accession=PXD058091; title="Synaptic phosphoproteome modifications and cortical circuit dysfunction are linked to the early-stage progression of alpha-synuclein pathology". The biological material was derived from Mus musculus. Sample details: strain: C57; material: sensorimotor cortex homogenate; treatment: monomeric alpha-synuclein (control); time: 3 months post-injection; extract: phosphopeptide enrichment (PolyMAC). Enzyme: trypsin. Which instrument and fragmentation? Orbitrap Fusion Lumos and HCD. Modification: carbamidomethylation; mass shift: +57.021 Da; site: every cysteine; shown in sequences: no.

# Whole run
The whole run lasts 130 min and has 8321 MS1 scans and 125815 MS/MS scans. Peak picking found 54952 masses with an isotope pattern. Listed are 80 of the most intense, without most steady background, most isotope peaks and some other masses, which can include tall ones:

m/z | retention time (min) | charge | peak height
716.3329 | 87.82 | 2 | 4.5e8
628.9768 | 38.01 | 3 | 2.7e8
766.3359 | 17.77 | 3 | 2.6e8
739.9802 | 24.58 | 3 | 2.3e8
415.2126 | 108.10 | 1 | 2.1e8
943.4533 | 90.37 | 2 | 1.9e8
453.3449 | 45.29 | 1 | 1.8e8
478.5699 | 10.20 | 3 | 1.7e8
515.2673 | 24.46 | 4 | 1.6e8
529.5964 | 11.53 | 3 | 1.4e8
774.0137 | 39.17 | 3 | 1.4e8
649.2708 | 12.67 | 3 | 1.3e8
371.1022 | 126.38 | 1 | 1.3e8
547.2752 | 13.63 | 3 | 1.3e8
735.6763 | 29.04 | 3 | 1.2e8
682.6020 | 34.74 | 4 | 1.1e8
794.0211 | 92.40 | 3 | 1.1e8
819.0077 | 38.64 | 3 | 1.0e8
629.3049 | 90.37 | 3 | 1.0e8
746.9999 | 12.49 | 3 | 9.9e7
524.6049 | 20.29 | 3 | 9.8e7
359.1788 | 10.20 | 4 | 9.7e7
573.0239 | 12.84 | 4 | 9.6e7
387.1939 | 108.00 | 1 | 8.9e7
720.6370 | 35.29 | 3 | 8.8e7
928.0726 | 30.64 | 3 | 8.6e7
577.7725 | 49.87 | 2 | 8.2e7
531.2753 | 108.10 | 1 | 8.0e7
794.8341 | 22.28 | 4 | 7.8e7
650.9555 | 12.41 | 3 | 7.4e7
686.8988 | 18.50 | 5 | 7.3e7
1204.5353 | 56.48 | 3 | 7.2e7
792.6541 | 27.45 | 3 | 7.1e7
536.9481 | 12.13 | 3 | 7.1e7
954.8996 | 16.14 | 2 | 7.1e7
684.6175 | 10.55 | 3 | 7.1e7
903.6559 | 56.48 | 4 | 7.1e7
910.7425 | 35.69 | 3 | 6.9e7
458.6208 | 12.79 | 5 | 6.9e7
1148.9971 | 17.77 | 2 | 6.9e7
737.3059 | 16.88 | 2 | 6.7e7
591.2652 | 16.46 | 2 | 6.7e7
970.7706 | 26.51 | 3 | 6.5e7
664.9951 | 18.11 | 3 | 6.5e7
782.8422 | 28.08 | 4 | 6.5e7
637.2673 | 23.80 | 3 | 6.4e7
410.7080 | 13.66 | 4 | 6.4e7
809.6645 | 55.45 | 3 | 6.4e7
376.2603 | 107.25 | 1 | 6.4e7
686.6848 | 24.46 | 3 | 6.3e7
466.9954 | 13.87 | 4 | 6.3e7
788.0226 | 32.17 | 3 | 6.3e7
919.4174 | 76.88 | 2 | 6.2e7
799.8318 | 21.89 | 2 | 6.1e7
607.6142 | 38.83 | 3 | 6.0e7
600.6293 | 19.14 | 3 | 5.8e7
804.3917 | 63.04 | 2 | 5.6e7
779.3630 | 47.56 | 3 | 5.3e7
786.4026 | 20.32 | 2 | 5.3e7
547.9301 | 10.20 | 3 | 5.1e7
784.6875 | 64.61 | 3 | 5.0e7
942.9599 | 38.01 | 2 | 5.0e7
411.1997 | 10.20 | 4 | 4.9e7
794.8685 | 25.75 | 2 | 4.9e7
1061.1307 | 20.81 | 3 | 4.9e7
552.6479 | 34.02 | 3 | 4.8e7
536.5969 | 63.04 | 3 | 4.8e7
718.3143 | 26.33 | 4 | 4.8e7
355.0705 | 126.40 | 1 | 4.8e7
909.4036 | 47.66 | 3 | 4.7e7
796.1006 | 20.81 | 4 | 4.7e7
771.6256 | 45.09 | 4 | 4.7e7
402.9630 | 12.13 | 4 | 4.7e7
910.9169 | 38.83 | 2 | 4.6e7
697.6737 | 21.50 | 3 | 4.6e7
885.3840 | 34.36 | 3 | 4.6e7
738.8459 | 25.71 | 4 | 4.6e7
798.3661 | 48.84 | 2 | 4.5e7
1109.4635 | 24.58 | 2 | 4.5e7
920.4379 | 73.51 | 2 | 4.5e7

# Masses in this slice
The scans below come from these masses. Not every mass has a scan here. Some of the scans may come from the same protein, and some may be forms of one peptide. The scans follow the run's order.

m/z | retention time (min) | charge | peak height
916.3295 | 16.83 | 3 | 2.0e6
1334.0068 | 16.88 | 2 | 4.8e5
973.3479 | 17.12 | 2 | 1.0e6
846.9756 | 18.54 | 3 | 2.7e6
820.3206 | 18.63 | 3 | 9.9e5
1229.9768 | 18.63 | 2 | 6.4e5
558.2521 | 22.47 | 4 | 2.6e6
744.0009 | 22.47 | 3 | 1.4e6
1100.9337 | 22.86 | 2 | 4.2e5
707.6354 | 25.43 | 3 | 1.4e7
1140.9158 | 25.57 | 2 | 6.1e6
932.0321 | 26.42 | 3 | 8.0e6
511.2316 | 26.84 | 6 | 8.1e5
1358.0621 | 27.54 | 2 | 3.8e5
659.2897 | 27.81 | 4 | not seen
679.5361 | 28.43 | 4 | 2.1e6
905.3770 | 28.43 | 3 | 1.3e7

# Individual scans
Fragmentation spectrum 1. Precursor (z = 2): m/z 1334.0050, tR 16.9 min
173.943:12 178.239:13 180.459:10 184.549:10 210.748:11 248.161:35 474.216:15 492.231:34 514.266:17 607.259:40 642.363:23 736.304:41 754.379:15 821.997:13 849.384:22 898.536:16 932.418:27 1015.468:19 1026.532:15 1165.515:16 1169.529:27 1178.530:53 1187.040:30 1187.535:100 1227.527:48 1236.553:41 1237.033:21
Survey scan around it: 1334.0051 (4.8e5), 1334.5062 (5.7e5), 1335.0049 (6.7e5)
Peak annotations: 248.161 [y2 +TK], 492.231 [y4 +ED], 607.259 [y5 +D], 736.304 [y6 +E], 849.384 [y7 +I], 1165.515 [y10 +NTT], 514.266 [b5], 642.363 [b6 +K], 474.216 [y4-H2O], 932.418 [y8-H2O], 754.379 [b7-NH3]
Sequences that fit:
#1 KNDGVKES[+79.9663]S[+79.9663]ES[+79.9663]TNTTIEDEDTK [15%]
#2 KNDGVKES[+79.9663]S[+79.9663]EST[+79.9663]NTTIEDEDTK [15%]
#3 KNDGVKES[+79.9663]SES[+79.9663]T[+79.9663]NTTIEDEDTK [10%]
#4 KNDGVKESS[+79.9663]ES[+79.9663]T[+79.9663]NTTIEDEDTK [10%]
From: Calcium/calmodulin-dependent protein kinase type II subunit alpha (Camk2a, P11798), if the peptide is right

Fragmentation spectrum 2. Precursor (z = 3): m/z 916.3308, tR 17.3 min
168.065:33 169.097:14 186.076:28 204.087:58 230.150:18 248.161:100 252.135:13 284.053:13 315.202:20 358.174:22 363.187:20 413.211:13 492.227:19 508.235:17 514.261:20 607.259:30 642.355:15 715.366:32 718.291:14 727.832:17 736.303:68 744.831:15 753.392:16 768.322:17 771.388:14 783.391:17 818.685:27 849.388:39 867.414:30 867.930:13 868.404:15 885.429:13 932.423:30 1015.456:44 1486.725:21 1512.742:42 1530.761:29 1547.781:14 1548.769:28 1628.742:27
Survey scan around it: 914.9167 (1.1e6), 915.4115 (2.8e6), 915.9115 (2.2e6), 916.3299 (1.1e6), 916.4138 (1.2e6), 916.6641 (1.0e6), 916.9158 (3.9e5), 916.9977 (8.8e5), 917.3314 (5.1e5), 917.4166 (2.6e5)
Peak annotations: 248.161 [y2 +TK], 363.187 [y3 +D], 492.227 [y4 +E], 607.259 [y5 +D], 736.303 [y6 +E], 849.388 [y7 +I], 358.174 [b3 +KND], 514.261 [b5 +GV], 642.355 [b6 +K], 771.388 [b7 +E], 230.150 [y2-H2O], 718.291 [y6-H2O], 932.423 [y8-H3PO4], 753.392 [b7-H2O]
Sequences that fit:
#1 KNDGVKES[+79.9663]SES[+79.9663]T[+79.9663]NTT[+79.9663]IEDEDTK [15%]
#2 KNDGVKES[+79.9663]S[+79.9663]ES[+79.9663]T[+79.9663]NTTIEDEDTK [10%]
#3 KNDGVKES[+79.9663]S[+79.9663]ES[+79.9663]TNTT[+79.9663]IEDEDTK [10%]
#4 KNDGVKESS[+79.9663]ES[+79.9663]T[+79.9663]NTT[+79.9663]IEDEDTK [10%]
From: Calcium/calmodulin-dependent protein kinase type II subunit alpha (Camk2a, P11798), if the peptide is right

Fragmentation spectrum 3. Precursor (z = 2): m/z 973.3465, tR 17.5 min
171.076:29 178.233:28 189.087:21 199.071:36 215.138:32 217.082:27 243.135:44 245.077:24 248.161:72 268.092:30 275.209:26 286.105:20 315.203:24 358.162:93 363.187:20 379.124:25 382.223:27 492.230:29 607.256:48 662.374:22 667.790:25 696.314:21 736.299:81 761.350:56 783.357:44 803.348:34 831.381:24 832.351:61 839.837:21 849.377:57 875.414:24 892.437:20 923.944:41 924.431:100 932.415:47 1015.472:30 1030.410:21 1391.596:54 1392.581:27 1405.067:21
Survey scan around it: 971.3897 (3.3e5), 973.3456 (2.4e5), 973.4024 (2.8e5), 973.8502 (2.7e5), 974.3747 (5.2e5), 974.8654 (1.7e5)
Peak annotations: 248.161 [y2 +TK], 363.187 [y3 +D], 492.230 [y4 +E], 607.256 [y5 +D], 736.299 [y6 +E], 849.377 [y7 +I], 217.082 [b2 +ES], 832.351 [y7-NH3], 932.415 [y8-H3PO4], 199.071 [b2-H2O], 286.105 [b3-H2O], 189.087 [a2], 358.162 [internal-IED]
Sequences that fit:
#1 ESSES[+79.9663]TNTT[+79.9663]IEDEDTK [35%]
#2 ESSEST[+79.9663]NTT[+79.9663]IEDEDTK [15%]
#3 ESS[+79.9663]ESTNTT[+79.9663]IEDEDTK [15%]
#4 ESSES[+79.9663]T[+79.9663]NTTIEDEDTK [5%]
From: Calcium/calmodulin-dependent protein kinase type II subunit alpha (Camk2a, P11798), if the peptide is right

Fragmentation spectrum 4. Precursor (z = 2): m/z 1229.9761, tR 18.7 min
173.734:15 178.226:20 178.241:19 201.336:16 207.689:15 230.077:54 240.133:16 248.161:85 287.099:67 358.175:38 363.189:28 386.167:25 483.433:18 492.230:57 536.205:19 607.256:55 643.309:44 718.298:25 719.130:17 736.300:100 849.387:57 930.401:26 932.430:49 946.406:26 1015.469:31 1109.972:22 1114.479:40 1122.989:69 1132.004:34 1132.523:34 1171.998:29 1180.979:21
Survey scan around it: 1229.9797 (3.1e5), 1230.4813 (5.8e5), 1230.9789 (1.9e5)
Peak annotations: 248.161 [y2 +TK], 363.189 [y3 +D], 492.230 [y4 +E], 607.256 [y5 +D], 736.300 [y6 +E], 849.387 [y7 +I], 230.077 [b2 +ND], 287.099 [b3 +G], 386.167 [b4 +V], 643.309 [b6 +KE], 946.406 [b9 +SSE], 932.430 [y8-H2O], 358.175 [a4], 1180.979 [p-H3PO4^2]
Sequences that fit:
#1 NDGVKESSES[+79.9663]T[+79.9663]NTTIEDEDTK [25%]
#2 NDGVKESSES[+79.9663]TNTT[+79.9663]IEDEDTK [15%]
#3 NDGVKESSES[+79.9663]TNT[+79.9663]TIEDEDTK [10%]
#4 NDGVKESSEST[+79.9663]NTT[+79.9663]IEDEDTK [10%]
From: Calcium/calmodulin-dependent protein kinase type II subunit alpha (Camk2a, P11798), if the peptide is right

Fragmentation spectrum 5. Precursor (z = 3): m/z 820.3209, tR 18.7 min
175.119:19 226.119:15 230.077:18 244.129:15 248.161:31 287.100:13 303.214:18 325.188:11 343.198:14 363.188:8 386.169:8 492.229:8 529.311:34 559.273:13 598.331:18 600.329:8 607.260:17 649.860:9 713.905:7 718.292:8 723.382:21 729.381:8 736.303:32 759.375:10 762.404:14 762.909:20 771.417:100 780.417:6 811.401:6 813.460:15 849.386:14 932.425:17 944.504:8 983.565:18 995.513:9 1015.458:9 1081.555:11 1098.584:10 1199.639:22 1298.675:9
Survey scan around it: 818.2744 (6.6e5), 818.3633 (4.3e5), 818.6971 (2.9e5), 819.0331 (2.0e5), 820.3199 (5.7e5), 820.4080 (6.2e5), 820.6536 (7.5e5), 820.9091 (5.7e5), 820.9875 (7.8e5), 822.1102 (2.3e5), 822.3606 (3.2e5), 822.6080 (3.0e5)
Peak annotations: 248.161 [y2 +TK], 363.188 [y3 +D], 492.229 [y4 +E], 607.260 [y5 +D], 736.303 [y6 +E], 849.386 [y7 +I], 230.077 [b2 +ND], 287.100 [b3 +G], 386.169 [b4 +V], 718.292 [y6-H2O], 932.425 [y8-H2O]
Sequences that fit:
#1 NDGVKES[+79.9663]SES[+79.9663]TNTTIEDEDTK [10%]
#2 NDGVKES[+79.9663]SESTNTT[+79.9663]IEDEDTK [10%]
#3 NDGVKESS[+79.9663]ES[+79.9663]TNTTIEDEDTK [10%]
#4 NDGVKESS[+79.9663]ESTNTT[+79.9663]IEDEDTK [10%]
From: Calcium/calmodulin-dependent protein kinase type II subunit alpha (Camk2a, P11798), if the peptide is right

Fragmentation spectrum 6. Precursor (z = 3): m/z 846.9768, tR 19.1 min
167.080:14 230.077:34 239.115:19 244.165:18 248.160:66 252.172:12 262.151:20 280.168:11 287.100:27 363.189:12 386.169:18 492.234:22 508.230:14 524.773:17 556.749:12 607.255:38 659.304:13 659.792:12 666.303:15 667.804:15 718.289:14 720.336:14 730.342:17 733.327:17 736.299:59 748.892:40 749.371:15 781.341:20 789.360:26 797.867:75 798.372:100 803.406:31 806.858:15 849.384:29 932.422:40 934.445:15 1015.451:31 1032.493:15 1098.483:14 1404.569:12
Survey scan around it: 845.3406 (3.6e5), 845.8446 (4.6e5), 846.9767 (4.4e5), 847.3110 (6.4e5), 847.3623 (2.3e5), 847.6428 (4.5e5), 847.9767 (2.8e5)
Peak annotations: 248.160 [y2 +TK], 363.189 [y3 +D], 492.234 [y4 +E], 607.255 [y5 +D], 736.299 [y6 +E], 849.384 [y7 +I], 230.077 [b2 +ND], 287.100 [b3 +G], 386.169 [b4 +V], 730.342 [b7 +KES], 718.289 [y6-H2O], 932.422 [y8-H3PO4]
Sequences that fit:
#1 NDGVKESS[+79.9663]ES[+79.9663]TNTT[+79.9663]IEDEDTK [20%]
#2 NDGVKESS[+79.9663]EST[+79.9663]NTT[+79.9663]IEDEDTK [20%]
#3 NDGVKESSES[+79.9663]T[+79.9663]NTT[+79.9663]IEDEDTK [15%]
#4 NDGVKESS[+79.9663]ES[+79.9663]TNT[+79.9663]TIEDEDTK [5%]
From: Calcium/calmodulin-dependent protein kinase type II subunit alpha (Camk2a, P11798), if the peptide is right

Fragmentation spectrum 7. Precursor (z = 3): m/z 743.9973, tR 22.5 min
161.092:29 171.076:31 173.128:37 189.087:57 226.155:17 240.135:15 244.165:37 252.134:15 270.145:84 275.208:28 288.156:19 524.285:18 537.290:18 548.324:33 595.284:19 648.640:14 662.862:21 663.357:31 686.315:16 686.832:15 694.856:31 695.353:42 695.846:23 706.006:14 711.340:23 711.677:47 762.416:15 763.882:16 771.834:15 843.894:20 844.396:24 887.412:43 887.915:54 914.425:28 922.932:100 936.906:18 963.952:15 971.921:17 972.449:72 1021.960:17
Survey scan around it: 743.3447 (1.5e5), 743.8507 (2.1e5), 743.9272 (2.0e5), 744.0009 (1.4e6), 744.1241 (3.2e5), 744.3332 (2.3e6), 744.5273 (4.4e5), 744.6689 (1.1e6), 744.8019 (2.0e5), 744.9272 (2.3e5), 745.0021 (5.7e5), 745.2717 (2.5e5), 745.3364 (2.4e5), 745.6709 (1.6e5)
Peak annotations: 275.208 [y2 +KK], 548.324 [y4 +CL], 663.357 [y5 +D], 762.416 [y6 +V], 971.921 [y15^2], 189.087 [b2 +ST], 288.156 [b3 +V], 763.882 [y12-H3PO4^2], 843.894 [y13-H3PO4^2], 887.412 [y14-H3PO4^2], 922.932 [y15-H3PO4^2], 171.076 [b2-H2O], 270.145 [b3-H2O], 161.092 [a2], 711.340 [p-H3PO4^3], 711.677 [p-H3PO4^3+i], 844.396 [y13-H3PO4^2+i], 887.915 [y14-H3PO4^2+i]
Sequences that fit:
#1 STVASCMHRQET[+79.9663]VDCLKK [98%]
From: Calcium/calmodulin-dependent protein kinase type II subunit alpha (Camk2a, P11798)

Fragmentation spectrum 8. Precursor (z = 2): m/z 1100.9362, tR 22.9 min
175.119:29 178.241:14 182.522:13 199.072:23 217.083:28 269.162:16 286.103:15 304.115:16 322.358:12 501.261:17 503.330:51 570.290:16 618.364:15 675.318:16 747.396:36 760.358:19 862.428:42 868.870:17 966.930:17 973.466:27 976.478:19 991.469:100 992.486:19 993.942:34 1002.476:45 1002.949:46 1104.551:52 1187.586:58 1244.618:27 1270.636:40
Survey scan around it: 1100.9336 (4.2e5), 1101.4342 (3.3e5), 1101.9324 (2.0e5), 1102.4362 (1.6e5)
Peak annotations: 175.119 [y1 +R], 503.330 [y4 +TKV], 618.364 [y5 +D], 747.396 [y6 +E], 862.428 [y7 +D], 991.469 [y8 +E], 1104.551 [y9 +I], 217.083 [b2 +ES], 304.115 [b3 +S], 973.466 [y8-H2O], 1187.586 [y10-H3PO4], 199.072 [b2-H2O], 286.103 [b3-H2O]
Sequences that fit:
#1 ESSES[+79.9663]TNTT[+79.9663]IEDEDTKVR [30%]
#2 ESSEST[+79.9663]NTT[+79.9663]IEDEDTKVR [25%]
#3 ESS[+79.9663]ESTNTT[+79.9663]IEDEDTKVR [10%]
#4 ESSES[+79.9663]T[+79.9663]NTTIEDEDTKVR [10%]
From: Calcium/calmodulin-dependent protein kinase type II subunit alpha (Camk2a, P11798), if the peptide is right

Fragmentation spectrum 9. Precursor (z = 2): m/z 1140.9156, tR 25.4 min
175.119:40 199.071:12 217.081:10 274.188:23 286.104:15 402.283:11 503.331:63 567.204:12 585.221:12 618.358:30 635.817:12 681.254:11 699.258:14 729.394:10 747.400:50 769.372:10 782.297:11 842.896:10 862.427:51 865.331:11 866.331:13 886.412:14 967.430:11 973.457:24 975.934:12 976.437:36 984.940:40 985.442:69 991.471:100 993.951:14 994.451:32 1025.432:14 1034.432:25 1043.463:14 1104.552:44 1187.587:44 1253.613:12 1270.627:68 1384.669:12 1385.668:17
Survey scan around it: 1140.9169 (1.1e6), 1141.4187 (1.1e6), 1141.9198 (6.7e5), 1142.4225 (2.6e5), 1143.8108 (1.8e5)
Peak annotations: 175.119 [y1 +R], 274.188 [y2 +V], 402.283 [y3 +K], 503.331 [y4 +T], 618.358 [y5 +D], 747.400 [y6 +E], 862.427 [y7 +D], 991.471 [y8 +E], 1104.552 [y9 +I], 217.081 [b2 +ES], 729.394 [y6-H2O], 973.457 [y8-H2O], 1187.587 [y10-H3PO4], 199.071 [b2-H2O], 286.104 [b3-H3PO4]
Sequences that fit:
#1 ESS[+79.9663]ES[+79.9663]TNTT[+79.9663]IEDEDTKVR [30%]
#2 ESS[+79.9663]EST[+79.9663]NTT[+79.9663]IEDEDTKVR [25%]
#3 ESSES[+79.9663]T[+79.9663]NTT[+79.9663]IEDEDTKVR [20%]
From: Calcium/calmodulin-dependent protein kinase type II subunit alpha (Camk2a, P11798), if the peptide is right

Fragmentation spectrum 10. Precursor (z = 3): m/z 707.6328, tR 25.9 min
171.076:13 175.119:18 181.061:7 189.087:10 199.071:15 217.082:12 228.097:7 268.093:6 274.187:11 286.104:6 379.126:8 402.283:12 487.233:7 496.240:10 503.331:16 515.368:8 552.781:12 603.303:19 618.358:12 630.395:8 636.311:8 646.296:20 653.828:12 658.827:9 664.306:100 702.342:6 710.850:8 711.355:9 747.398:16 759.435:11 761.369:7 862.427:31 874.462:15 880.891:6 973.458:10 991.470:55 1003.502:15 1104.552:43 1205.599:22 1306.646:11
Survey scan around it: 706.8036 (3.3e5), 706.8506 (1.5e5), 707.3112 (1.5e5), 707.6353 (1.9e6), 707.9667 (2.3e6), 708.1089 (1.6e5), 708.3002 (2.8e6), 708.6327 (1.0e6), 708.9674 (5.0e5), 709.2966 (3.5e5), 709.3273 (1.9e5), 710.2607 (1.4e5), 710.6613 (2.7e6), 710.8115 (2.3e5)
Peak annotations: 175.119 [y1 +R], 274.187 [y2 +V], 402.283 [y3 +K], 503.331 [y4 +T], 618.358 [y5 +D], 747.398 [y6 +E], 862.427 [y7 +D], 991.470 [y8 +E], 496.240 [y8^2], 1104.552 [y9 +I], 552.781 [y9^2], 1205.599 [y10 +T], 603.303 [y10^2], 1306.646 [y11 +T], 653.828 [y11^2], 710.850 [y12^2 +N], 761.369 [y13^2 +T], 217.082 [b2 +ES], 973.458 [y8-H2O], 487.233 [y8-H2O^2], 702.342 [y12-NH3^2], 199.071 [b2-H2O], 286.104 [b3-H2O], 189.087 [a2], 711.355 [y12^2+i]
Sequences that fit:
#1 ESSES[+79.9663]TNTTIEDEDTKVR [45%]
#2 ESS[+79.9663]ESTNTTIEDEDTKVR [40%]
#3 ES[+79.9663]SESTNTTIEDEDTKVR [10%]
From: Calcium/calmodulin-dependent protein kinase type II subunit alpha (Camk2a, P11798)

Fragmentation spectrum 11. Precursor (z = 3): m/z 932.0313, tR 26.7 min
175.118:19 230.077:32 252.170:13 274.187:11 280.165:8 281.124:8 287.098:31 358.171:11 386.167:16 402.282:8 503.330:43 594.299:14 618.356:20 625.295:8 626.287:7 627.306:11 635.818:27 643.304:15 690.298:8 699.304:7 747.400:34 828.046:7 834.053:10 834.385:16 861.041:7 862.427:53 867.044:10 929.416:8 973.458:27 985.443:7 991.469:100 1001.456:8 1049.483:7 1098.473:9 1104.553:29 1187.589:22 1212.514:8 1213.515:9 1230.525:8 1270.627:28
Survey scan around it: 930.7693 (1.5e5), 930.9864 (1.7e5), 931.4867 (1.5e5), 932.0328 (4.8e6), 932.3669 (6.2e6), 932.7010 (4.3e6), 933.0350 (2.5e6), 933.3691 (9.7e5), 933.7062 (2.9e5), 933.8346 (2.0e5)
Peak annotations: 175.118 [y1 +R], 274.187 [y2 +V], 402.282 [y3 +K], 503.330 [y4 +T], 252.170 [y4^2], 618.356 [y5 +D], 747.400 [y6 +E], 862.427 [y7 +D], 991.469 [y8 +E], 1104.553 [y9 +I], 230.077 [b2 +ND], 287.098 [b3 +G], 386.167 [b4 +V], 643.304 [b6 +KE], 973.458 [y8-H2O], 1187.589 [y10-H3PO4], 594.299 [y10-H3PO4^2], 625.295 [b6-H2O], 358.171 [a4]
Sequences that fit:
#1 NDGVKESS[+79.9663]ES[+79.9663]TNTT[+79.9663]IEDEDTKVR [15%]
#2 NDGVKES[+79.9663]SES[+79.9663]TNTT[+79.9663]IEDEDTKVR [10%]
#3 NDGVKES[+79.9663]S[+79.9663]ESTNTT[+79.9663]IEDEDTKVR [10%]
#4 NDGVKESSES[+79.9663]T[+79.9663]NTT[+79.9663]IEDEDTKVR [10%]
From: Calcium/calmodulin-dependent protein kinase type II subunit alpha (Camk2a, P11798), if the peptide is right

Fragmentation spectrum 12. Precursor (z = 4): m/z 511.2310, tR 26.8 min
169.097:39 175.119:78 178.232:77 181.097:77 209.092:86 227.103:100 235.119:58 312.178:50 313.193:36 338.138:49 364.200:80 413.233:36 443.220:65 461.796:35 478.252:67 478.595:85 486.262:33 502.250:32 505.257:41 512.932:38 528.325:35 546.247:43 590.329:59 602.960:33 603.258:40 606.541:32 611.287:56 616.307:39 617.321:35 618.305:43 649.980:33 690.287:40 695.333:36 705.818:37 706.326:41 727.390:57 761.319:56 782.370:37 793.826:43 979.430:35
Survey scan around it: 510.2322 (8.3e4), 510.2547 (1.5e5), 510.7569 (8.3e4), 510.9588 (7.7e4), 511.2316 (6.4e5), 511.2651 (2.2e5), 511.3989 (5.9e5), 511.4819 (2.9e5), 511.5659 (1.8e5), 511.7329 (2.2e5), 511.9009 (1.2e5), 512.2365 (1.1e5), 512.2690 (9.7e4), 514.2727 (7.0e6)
Peak annotations: 175.119 [y1 +R], 312.178 [y2 +H], 443.220 [y3 +M], 603.258 [y4 +C], 690.287 [y5 +S], 761.319 [y6 +A], 235.119 [b2 +HP], 705.818 [y12-H3PO4^2]
Sequences that fit:
#1 HPWISHRS[+79.9663]TVASCMHR [40%]
#2 HPWIS[+79.9663]HRSTVASCMHR [35%]
#3 HPWISHRST[+79.9663]VASCMHR [25%]
From: Calcium/calmodulin-dependent protein kinase type II subunit alpha (Camk2a, P11798)

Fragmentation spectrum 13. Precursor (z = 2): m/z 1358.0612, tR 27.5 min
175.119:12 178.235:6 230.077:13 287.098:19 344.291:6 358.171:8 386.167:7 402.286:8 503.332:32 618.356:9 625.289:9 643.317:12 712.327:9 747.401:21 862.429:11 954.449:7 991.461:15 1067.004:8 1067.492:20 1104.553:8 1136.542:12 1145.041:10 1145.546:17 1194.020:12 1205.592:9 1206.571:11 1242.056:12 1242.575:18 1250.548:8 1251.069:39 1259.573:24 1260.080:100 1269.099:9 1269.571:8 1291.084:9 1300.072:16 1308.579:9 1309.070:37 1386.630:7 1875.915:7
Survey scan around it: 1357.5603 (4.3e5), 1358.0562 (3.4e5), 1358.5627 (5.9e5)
Peak annotations: 175.119 [y1 +R], 402.286 [y3 +KV], 503.332 [y4 +T], 618.356 [y5 +D], 747.401 [y6 +E], 862.429 [y7 +D], 991.461 [y8 +E], 1104.553 [y9 +I], 1205.592 [y10 +T], 1386.630 [y11 +T[+79.9663]], 230.077 [b2 +ND], 287.098 [b3 +G], 386.167 [b4 +V], 643.317 [b6 +KE], 1194.020 [y21-H3PO4^2], 625.289 [b6-H2O], 712.327 [b7-H3PO4], 358.171 [a4], 1308.579 [p-H3PO4^2], 1309.070 [p-H3PO4^2+i]
Sequences that fit:
#1 NDGVKES[+79.9663]SESTNT[+79.9663]TIEDEDTKVR as its M+1 isotope [15%]
#2 NDGVKES[+79.9663]S[+79.9663]ESTNTTIEDEDTKVR as its M+1 isotope [15%]
#3 NDGVKES[+79.9663]SES[+79.9663]TNTTIEDEDTKVR as its M+1 isotope [15%]
#4 NDGVKESS[+79.9663]ESTNT[+79.9663]TIEDEDTKVR as its M+1 isotope [10%]
From: Calcium/calmodulin-dependent protein kinase type II subunit alpha (Camk2a, P11798), if the peptide is right

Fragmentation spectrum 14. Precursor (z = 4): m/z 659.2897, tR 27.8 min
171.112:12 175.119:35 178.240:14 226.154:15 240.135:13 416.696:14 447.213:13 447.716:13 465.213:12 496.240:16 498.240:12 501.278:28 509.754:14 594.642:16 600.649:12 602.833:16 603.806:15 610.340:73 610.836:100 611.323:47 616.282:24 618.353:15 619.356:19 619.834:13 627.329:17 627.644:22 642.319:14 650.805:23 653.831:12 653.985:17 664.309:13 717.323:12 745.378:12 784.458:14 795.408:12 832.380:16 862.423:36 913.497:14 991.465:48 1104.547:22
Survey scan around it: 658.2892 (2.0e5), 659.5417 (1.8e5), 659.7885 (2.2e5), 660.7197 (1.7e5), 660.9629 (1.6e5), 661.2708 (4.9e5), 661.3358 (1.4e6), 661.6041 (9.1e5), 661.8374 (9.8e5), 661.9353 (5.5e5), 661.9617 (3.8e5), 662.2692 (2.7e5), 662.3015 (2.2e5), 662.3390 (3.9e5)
Peak annotations: 175.119 [y1 +R], 618.353 [y5], 862.423 [y7 +DE], 991.465 [y8 +E], 496.240 [y8^2], 1104.547 [y9 +I], 653.831 [y11^2 +TT]
Sequences that fit:
#1 NDGVKESS[+79.9663]ESTNTTIEDEDTKVR [25%]
#2 NDGVKESSES[+79.9663]TNTTIEDEDTKVR [25%]
#3 NDGVKES[+79.9663]SESTNTTIEDEDTKVR [25%]
#4 NDGVKESSEST[+79.9663]NTTIEDEDTKVR [10%]
From: Calcium/calmodulin-dependent protein kinase type II subunit alpha (Camk2a, P11798)

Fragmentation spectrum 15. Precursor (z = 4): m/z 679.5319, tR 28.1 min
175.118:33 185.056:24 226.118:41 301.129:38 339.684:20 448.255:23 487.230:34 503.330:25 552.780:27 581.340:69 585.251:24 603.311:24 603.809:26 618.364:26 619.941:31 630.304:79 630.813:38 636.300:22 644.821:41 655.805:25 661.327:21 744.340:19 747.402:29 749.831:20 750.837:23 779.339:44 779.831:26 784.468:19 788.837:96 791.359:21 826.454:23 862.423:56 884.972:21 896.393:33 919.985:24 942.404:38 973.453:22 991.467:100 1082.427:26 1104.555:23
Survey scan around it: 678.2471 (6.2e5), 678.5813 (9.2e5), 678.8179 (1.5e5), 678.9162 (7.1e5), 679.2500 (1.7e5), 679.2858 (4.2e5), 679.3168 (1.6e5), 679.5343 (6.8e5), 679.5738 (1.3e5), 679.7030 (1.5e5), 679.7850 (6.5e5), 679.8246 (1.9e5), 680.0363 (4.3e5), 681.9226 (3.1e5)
Peak annotations: 175.118 [y1 +R], 503.330 [y4 +TKV], 618.364 [y5 +D], 747.402 [y6 +E], 862.423 [y7 +D], 991.467 [y8 +E], 1104.555 [y9 +I], 552.780 [y9^2], 603.311 [y10^2 +T], 750.837 [y12^2 +NT[+79.9663]], 973.453 [y8-H2O], 487.230 [y8-H2O^2], 644.821 [y11-H3PO4^2], 603.809 [y10^2+i]
Sequences that fit:
#1 NDGVKESS[+79.9663]ESTNT[+79.9663]TIEDEDTKVR as its M+1 isotope [15%]
#2 NDGVKES[+79.9663]SESTNT[+79.9663]TIEDEDTKVR as its M+1 isotope [15%]
#3 N[+0.9840]DGVKES[+79.9663]SESTNT[+79.9663]TIEDEDTKVR [5%]
#4 NDGVKESSES[+79.9663]TNT[+79.9663]TIEDEDTKVR as its M+1 isotope [5%]
From: Calcium/calmodulin-dependent protein kinase type II subunit alpha (Camk2a, P11798), if the peptide is right

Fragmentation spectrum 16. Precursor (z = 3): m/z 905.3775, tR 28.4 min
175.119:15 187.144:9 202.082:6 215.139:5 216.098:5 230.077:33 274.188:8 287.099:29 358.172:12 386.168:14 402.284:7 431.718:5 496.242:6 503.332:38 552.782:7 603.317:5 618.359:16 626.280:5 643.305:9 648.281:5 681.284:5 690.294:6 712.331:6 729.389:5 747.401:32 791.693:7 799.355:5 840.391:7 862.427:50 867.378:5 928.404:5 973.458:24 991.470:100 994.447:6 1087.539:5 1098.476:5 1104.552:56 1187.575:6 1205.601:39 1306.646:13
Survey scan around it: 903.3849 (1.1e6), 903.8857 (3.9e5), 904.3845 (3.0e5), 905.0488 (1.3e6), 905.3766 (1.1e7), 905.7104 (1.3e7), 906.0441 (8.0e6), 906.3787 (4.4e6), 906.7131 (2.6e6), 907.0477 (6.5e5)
Peak annotations: 175.119 [y1 +R], 274.188 [y2 +V], 402.284 [y3 +K], 503.332 [y4 +T], 618.359 [y5 +D], 747.401 [y6 +E], 862.427 [y7 +D], 431.718 [y7^2], 991.470 [y8 +E], 496.242 [y8^2], 1104.552 [y9 +I], 552.782 [y9^2], 1205.601 [y10 +T], 1306.646 [y11 +T], 230.077 [b2 +ND], 287.099 [b3 +G], 386.168 [b4 +V], 643.305 [b6 +KE], 729.389 [y6-H2O], 973.458 [y8-H2O], 1087.539 [y9-NH3], 626.280 [b6-NH3], 712.331 [b7-H2O], 799.355 [b8-H3PO4], 928.404 [b9-H3PO4], 202.082 [a2], 358.172 [a4], 187.144 [internal-TI-CO], 215.139 [internal-TI], 216.098 [internal-TN]
Sequences that fit:
#1 NDGVKESS[+79.9663]ES[+79.9663]TNTTIEDEDTKVR [40%]
#2 NDGVKES[+79.9663]SES[+79.9663]TNTTIEDEDTKVR [30%]
#3 NDGVKESS[+79.9663]EST[+79.9663]NTTIEDEDTKVR [10%]
#4 NDGVKES[+79.9663]SEST[+79.9663]NTTIEDEDTKVR [10%]
From: Calcium/calmodulin-dependent protein kinase type II subunit alpha (Camk2a, P11798)

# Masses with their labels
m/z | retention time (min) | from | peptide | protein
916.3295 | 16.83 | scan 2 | KNDGVKES[+79.9663]SES[+79.9663]T[+79.9663]NTT[+79.9663]IEDEDTK (only a guess) | Camk2a, if the peptide is right
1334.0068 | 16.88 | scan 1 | KNDGVKES[+79.9663]S[+79.9663]ES[+79.9663]TNTTIEDEDTK (only a guess) | Camk2a, if the peptide is right
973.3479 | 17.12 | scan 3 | ESSES[+79.9663]TNTT[+79.9663]IEDEDTK (only a guess) | Camk2a, if the peptide is right
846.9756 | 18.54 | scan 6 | NDGVKESS[+79.9663]ES[+79.9663]TNTT[+79.9663]IEDEDTK (only a guess) | Camk2a, if the peptide is right
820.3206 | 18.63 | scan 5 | NDGVKES[+79.9663]SES[+79.9663]TNTTIEDEDTK (only a guess) | Camk2a, if the peptide is right
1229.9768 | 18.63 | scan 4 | NDGVKESSES[+79.9663]T[+79.9663]NTTIEDEDTK (only a guess) | Camk2a, if the peptide is right
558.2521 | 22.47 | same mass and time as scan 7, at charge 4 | STVASCMHRQET[+79.9663]VDCLKK | Camk2a
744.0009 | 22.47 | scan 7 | STVASCMHRQET[+79.9663]VDCLKK | Camk2a
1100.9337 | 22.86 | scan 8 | ESSES[+79.9663]TNTT[+79.9663]IEDEDTKVR (only a guess) | Camk2a, if the peptide is right
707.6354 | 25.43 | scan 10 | ESSES[+79.9663]TNTTIEDEDTKVR (site uncertain) | Camk2a
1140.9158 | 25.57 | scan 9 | ESS[+79.9663]ES[+79.9663]TNTT[+79.9663]IEDEDTKVR (only a guess) | Camk2a, if the peptide is right
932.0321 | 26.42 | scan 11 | NDGVKESS[+79.9663]ES[+79.9663]TNTT[+79.9663]IEDEDTKVR (only a guess) | Camk2a, if the peptide is right
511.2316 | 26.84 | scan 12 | HPWISHRS[+79.9663]TVASCMHR (site uncertain) | Camk2a
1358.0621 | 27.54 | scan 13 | NDGVKES[+79.9663]SESTNT[+79.9663]TIEDEDTKVR as its M+1 isotope (only a guess) | Camk2a, if the peptide is right
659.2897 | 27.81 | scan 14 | NDGVKESS[+79.9663]ESTNTTIEDEDTKVR (site uncertain) | Camk2a
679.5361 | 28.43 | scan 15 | NDGVKESS[+79.9663]ESTNT[+79.9663]TIEDEDTKVR as its M+1 isotope (only a guess) | Camk2a, if the peptide is right
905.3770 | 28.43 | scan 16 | NDGVKESS[+79.9663]ES[+79.9663]TNTTIEDEDTKVR (site uncertain) | Camk2a

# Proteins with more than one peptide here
- Scans 7, 10, 12, 14 and 16: 4 peptides of Calcium/calmodulin-dependent protein kinase type II subunit alpha (Camk2a, P11798). These scans cover residues 268-292 and 324-346 of its 478 residues. Scans 1, 2, 3, 4, 5, 6, 8, 9, 11, 13 and 15 may belong here too.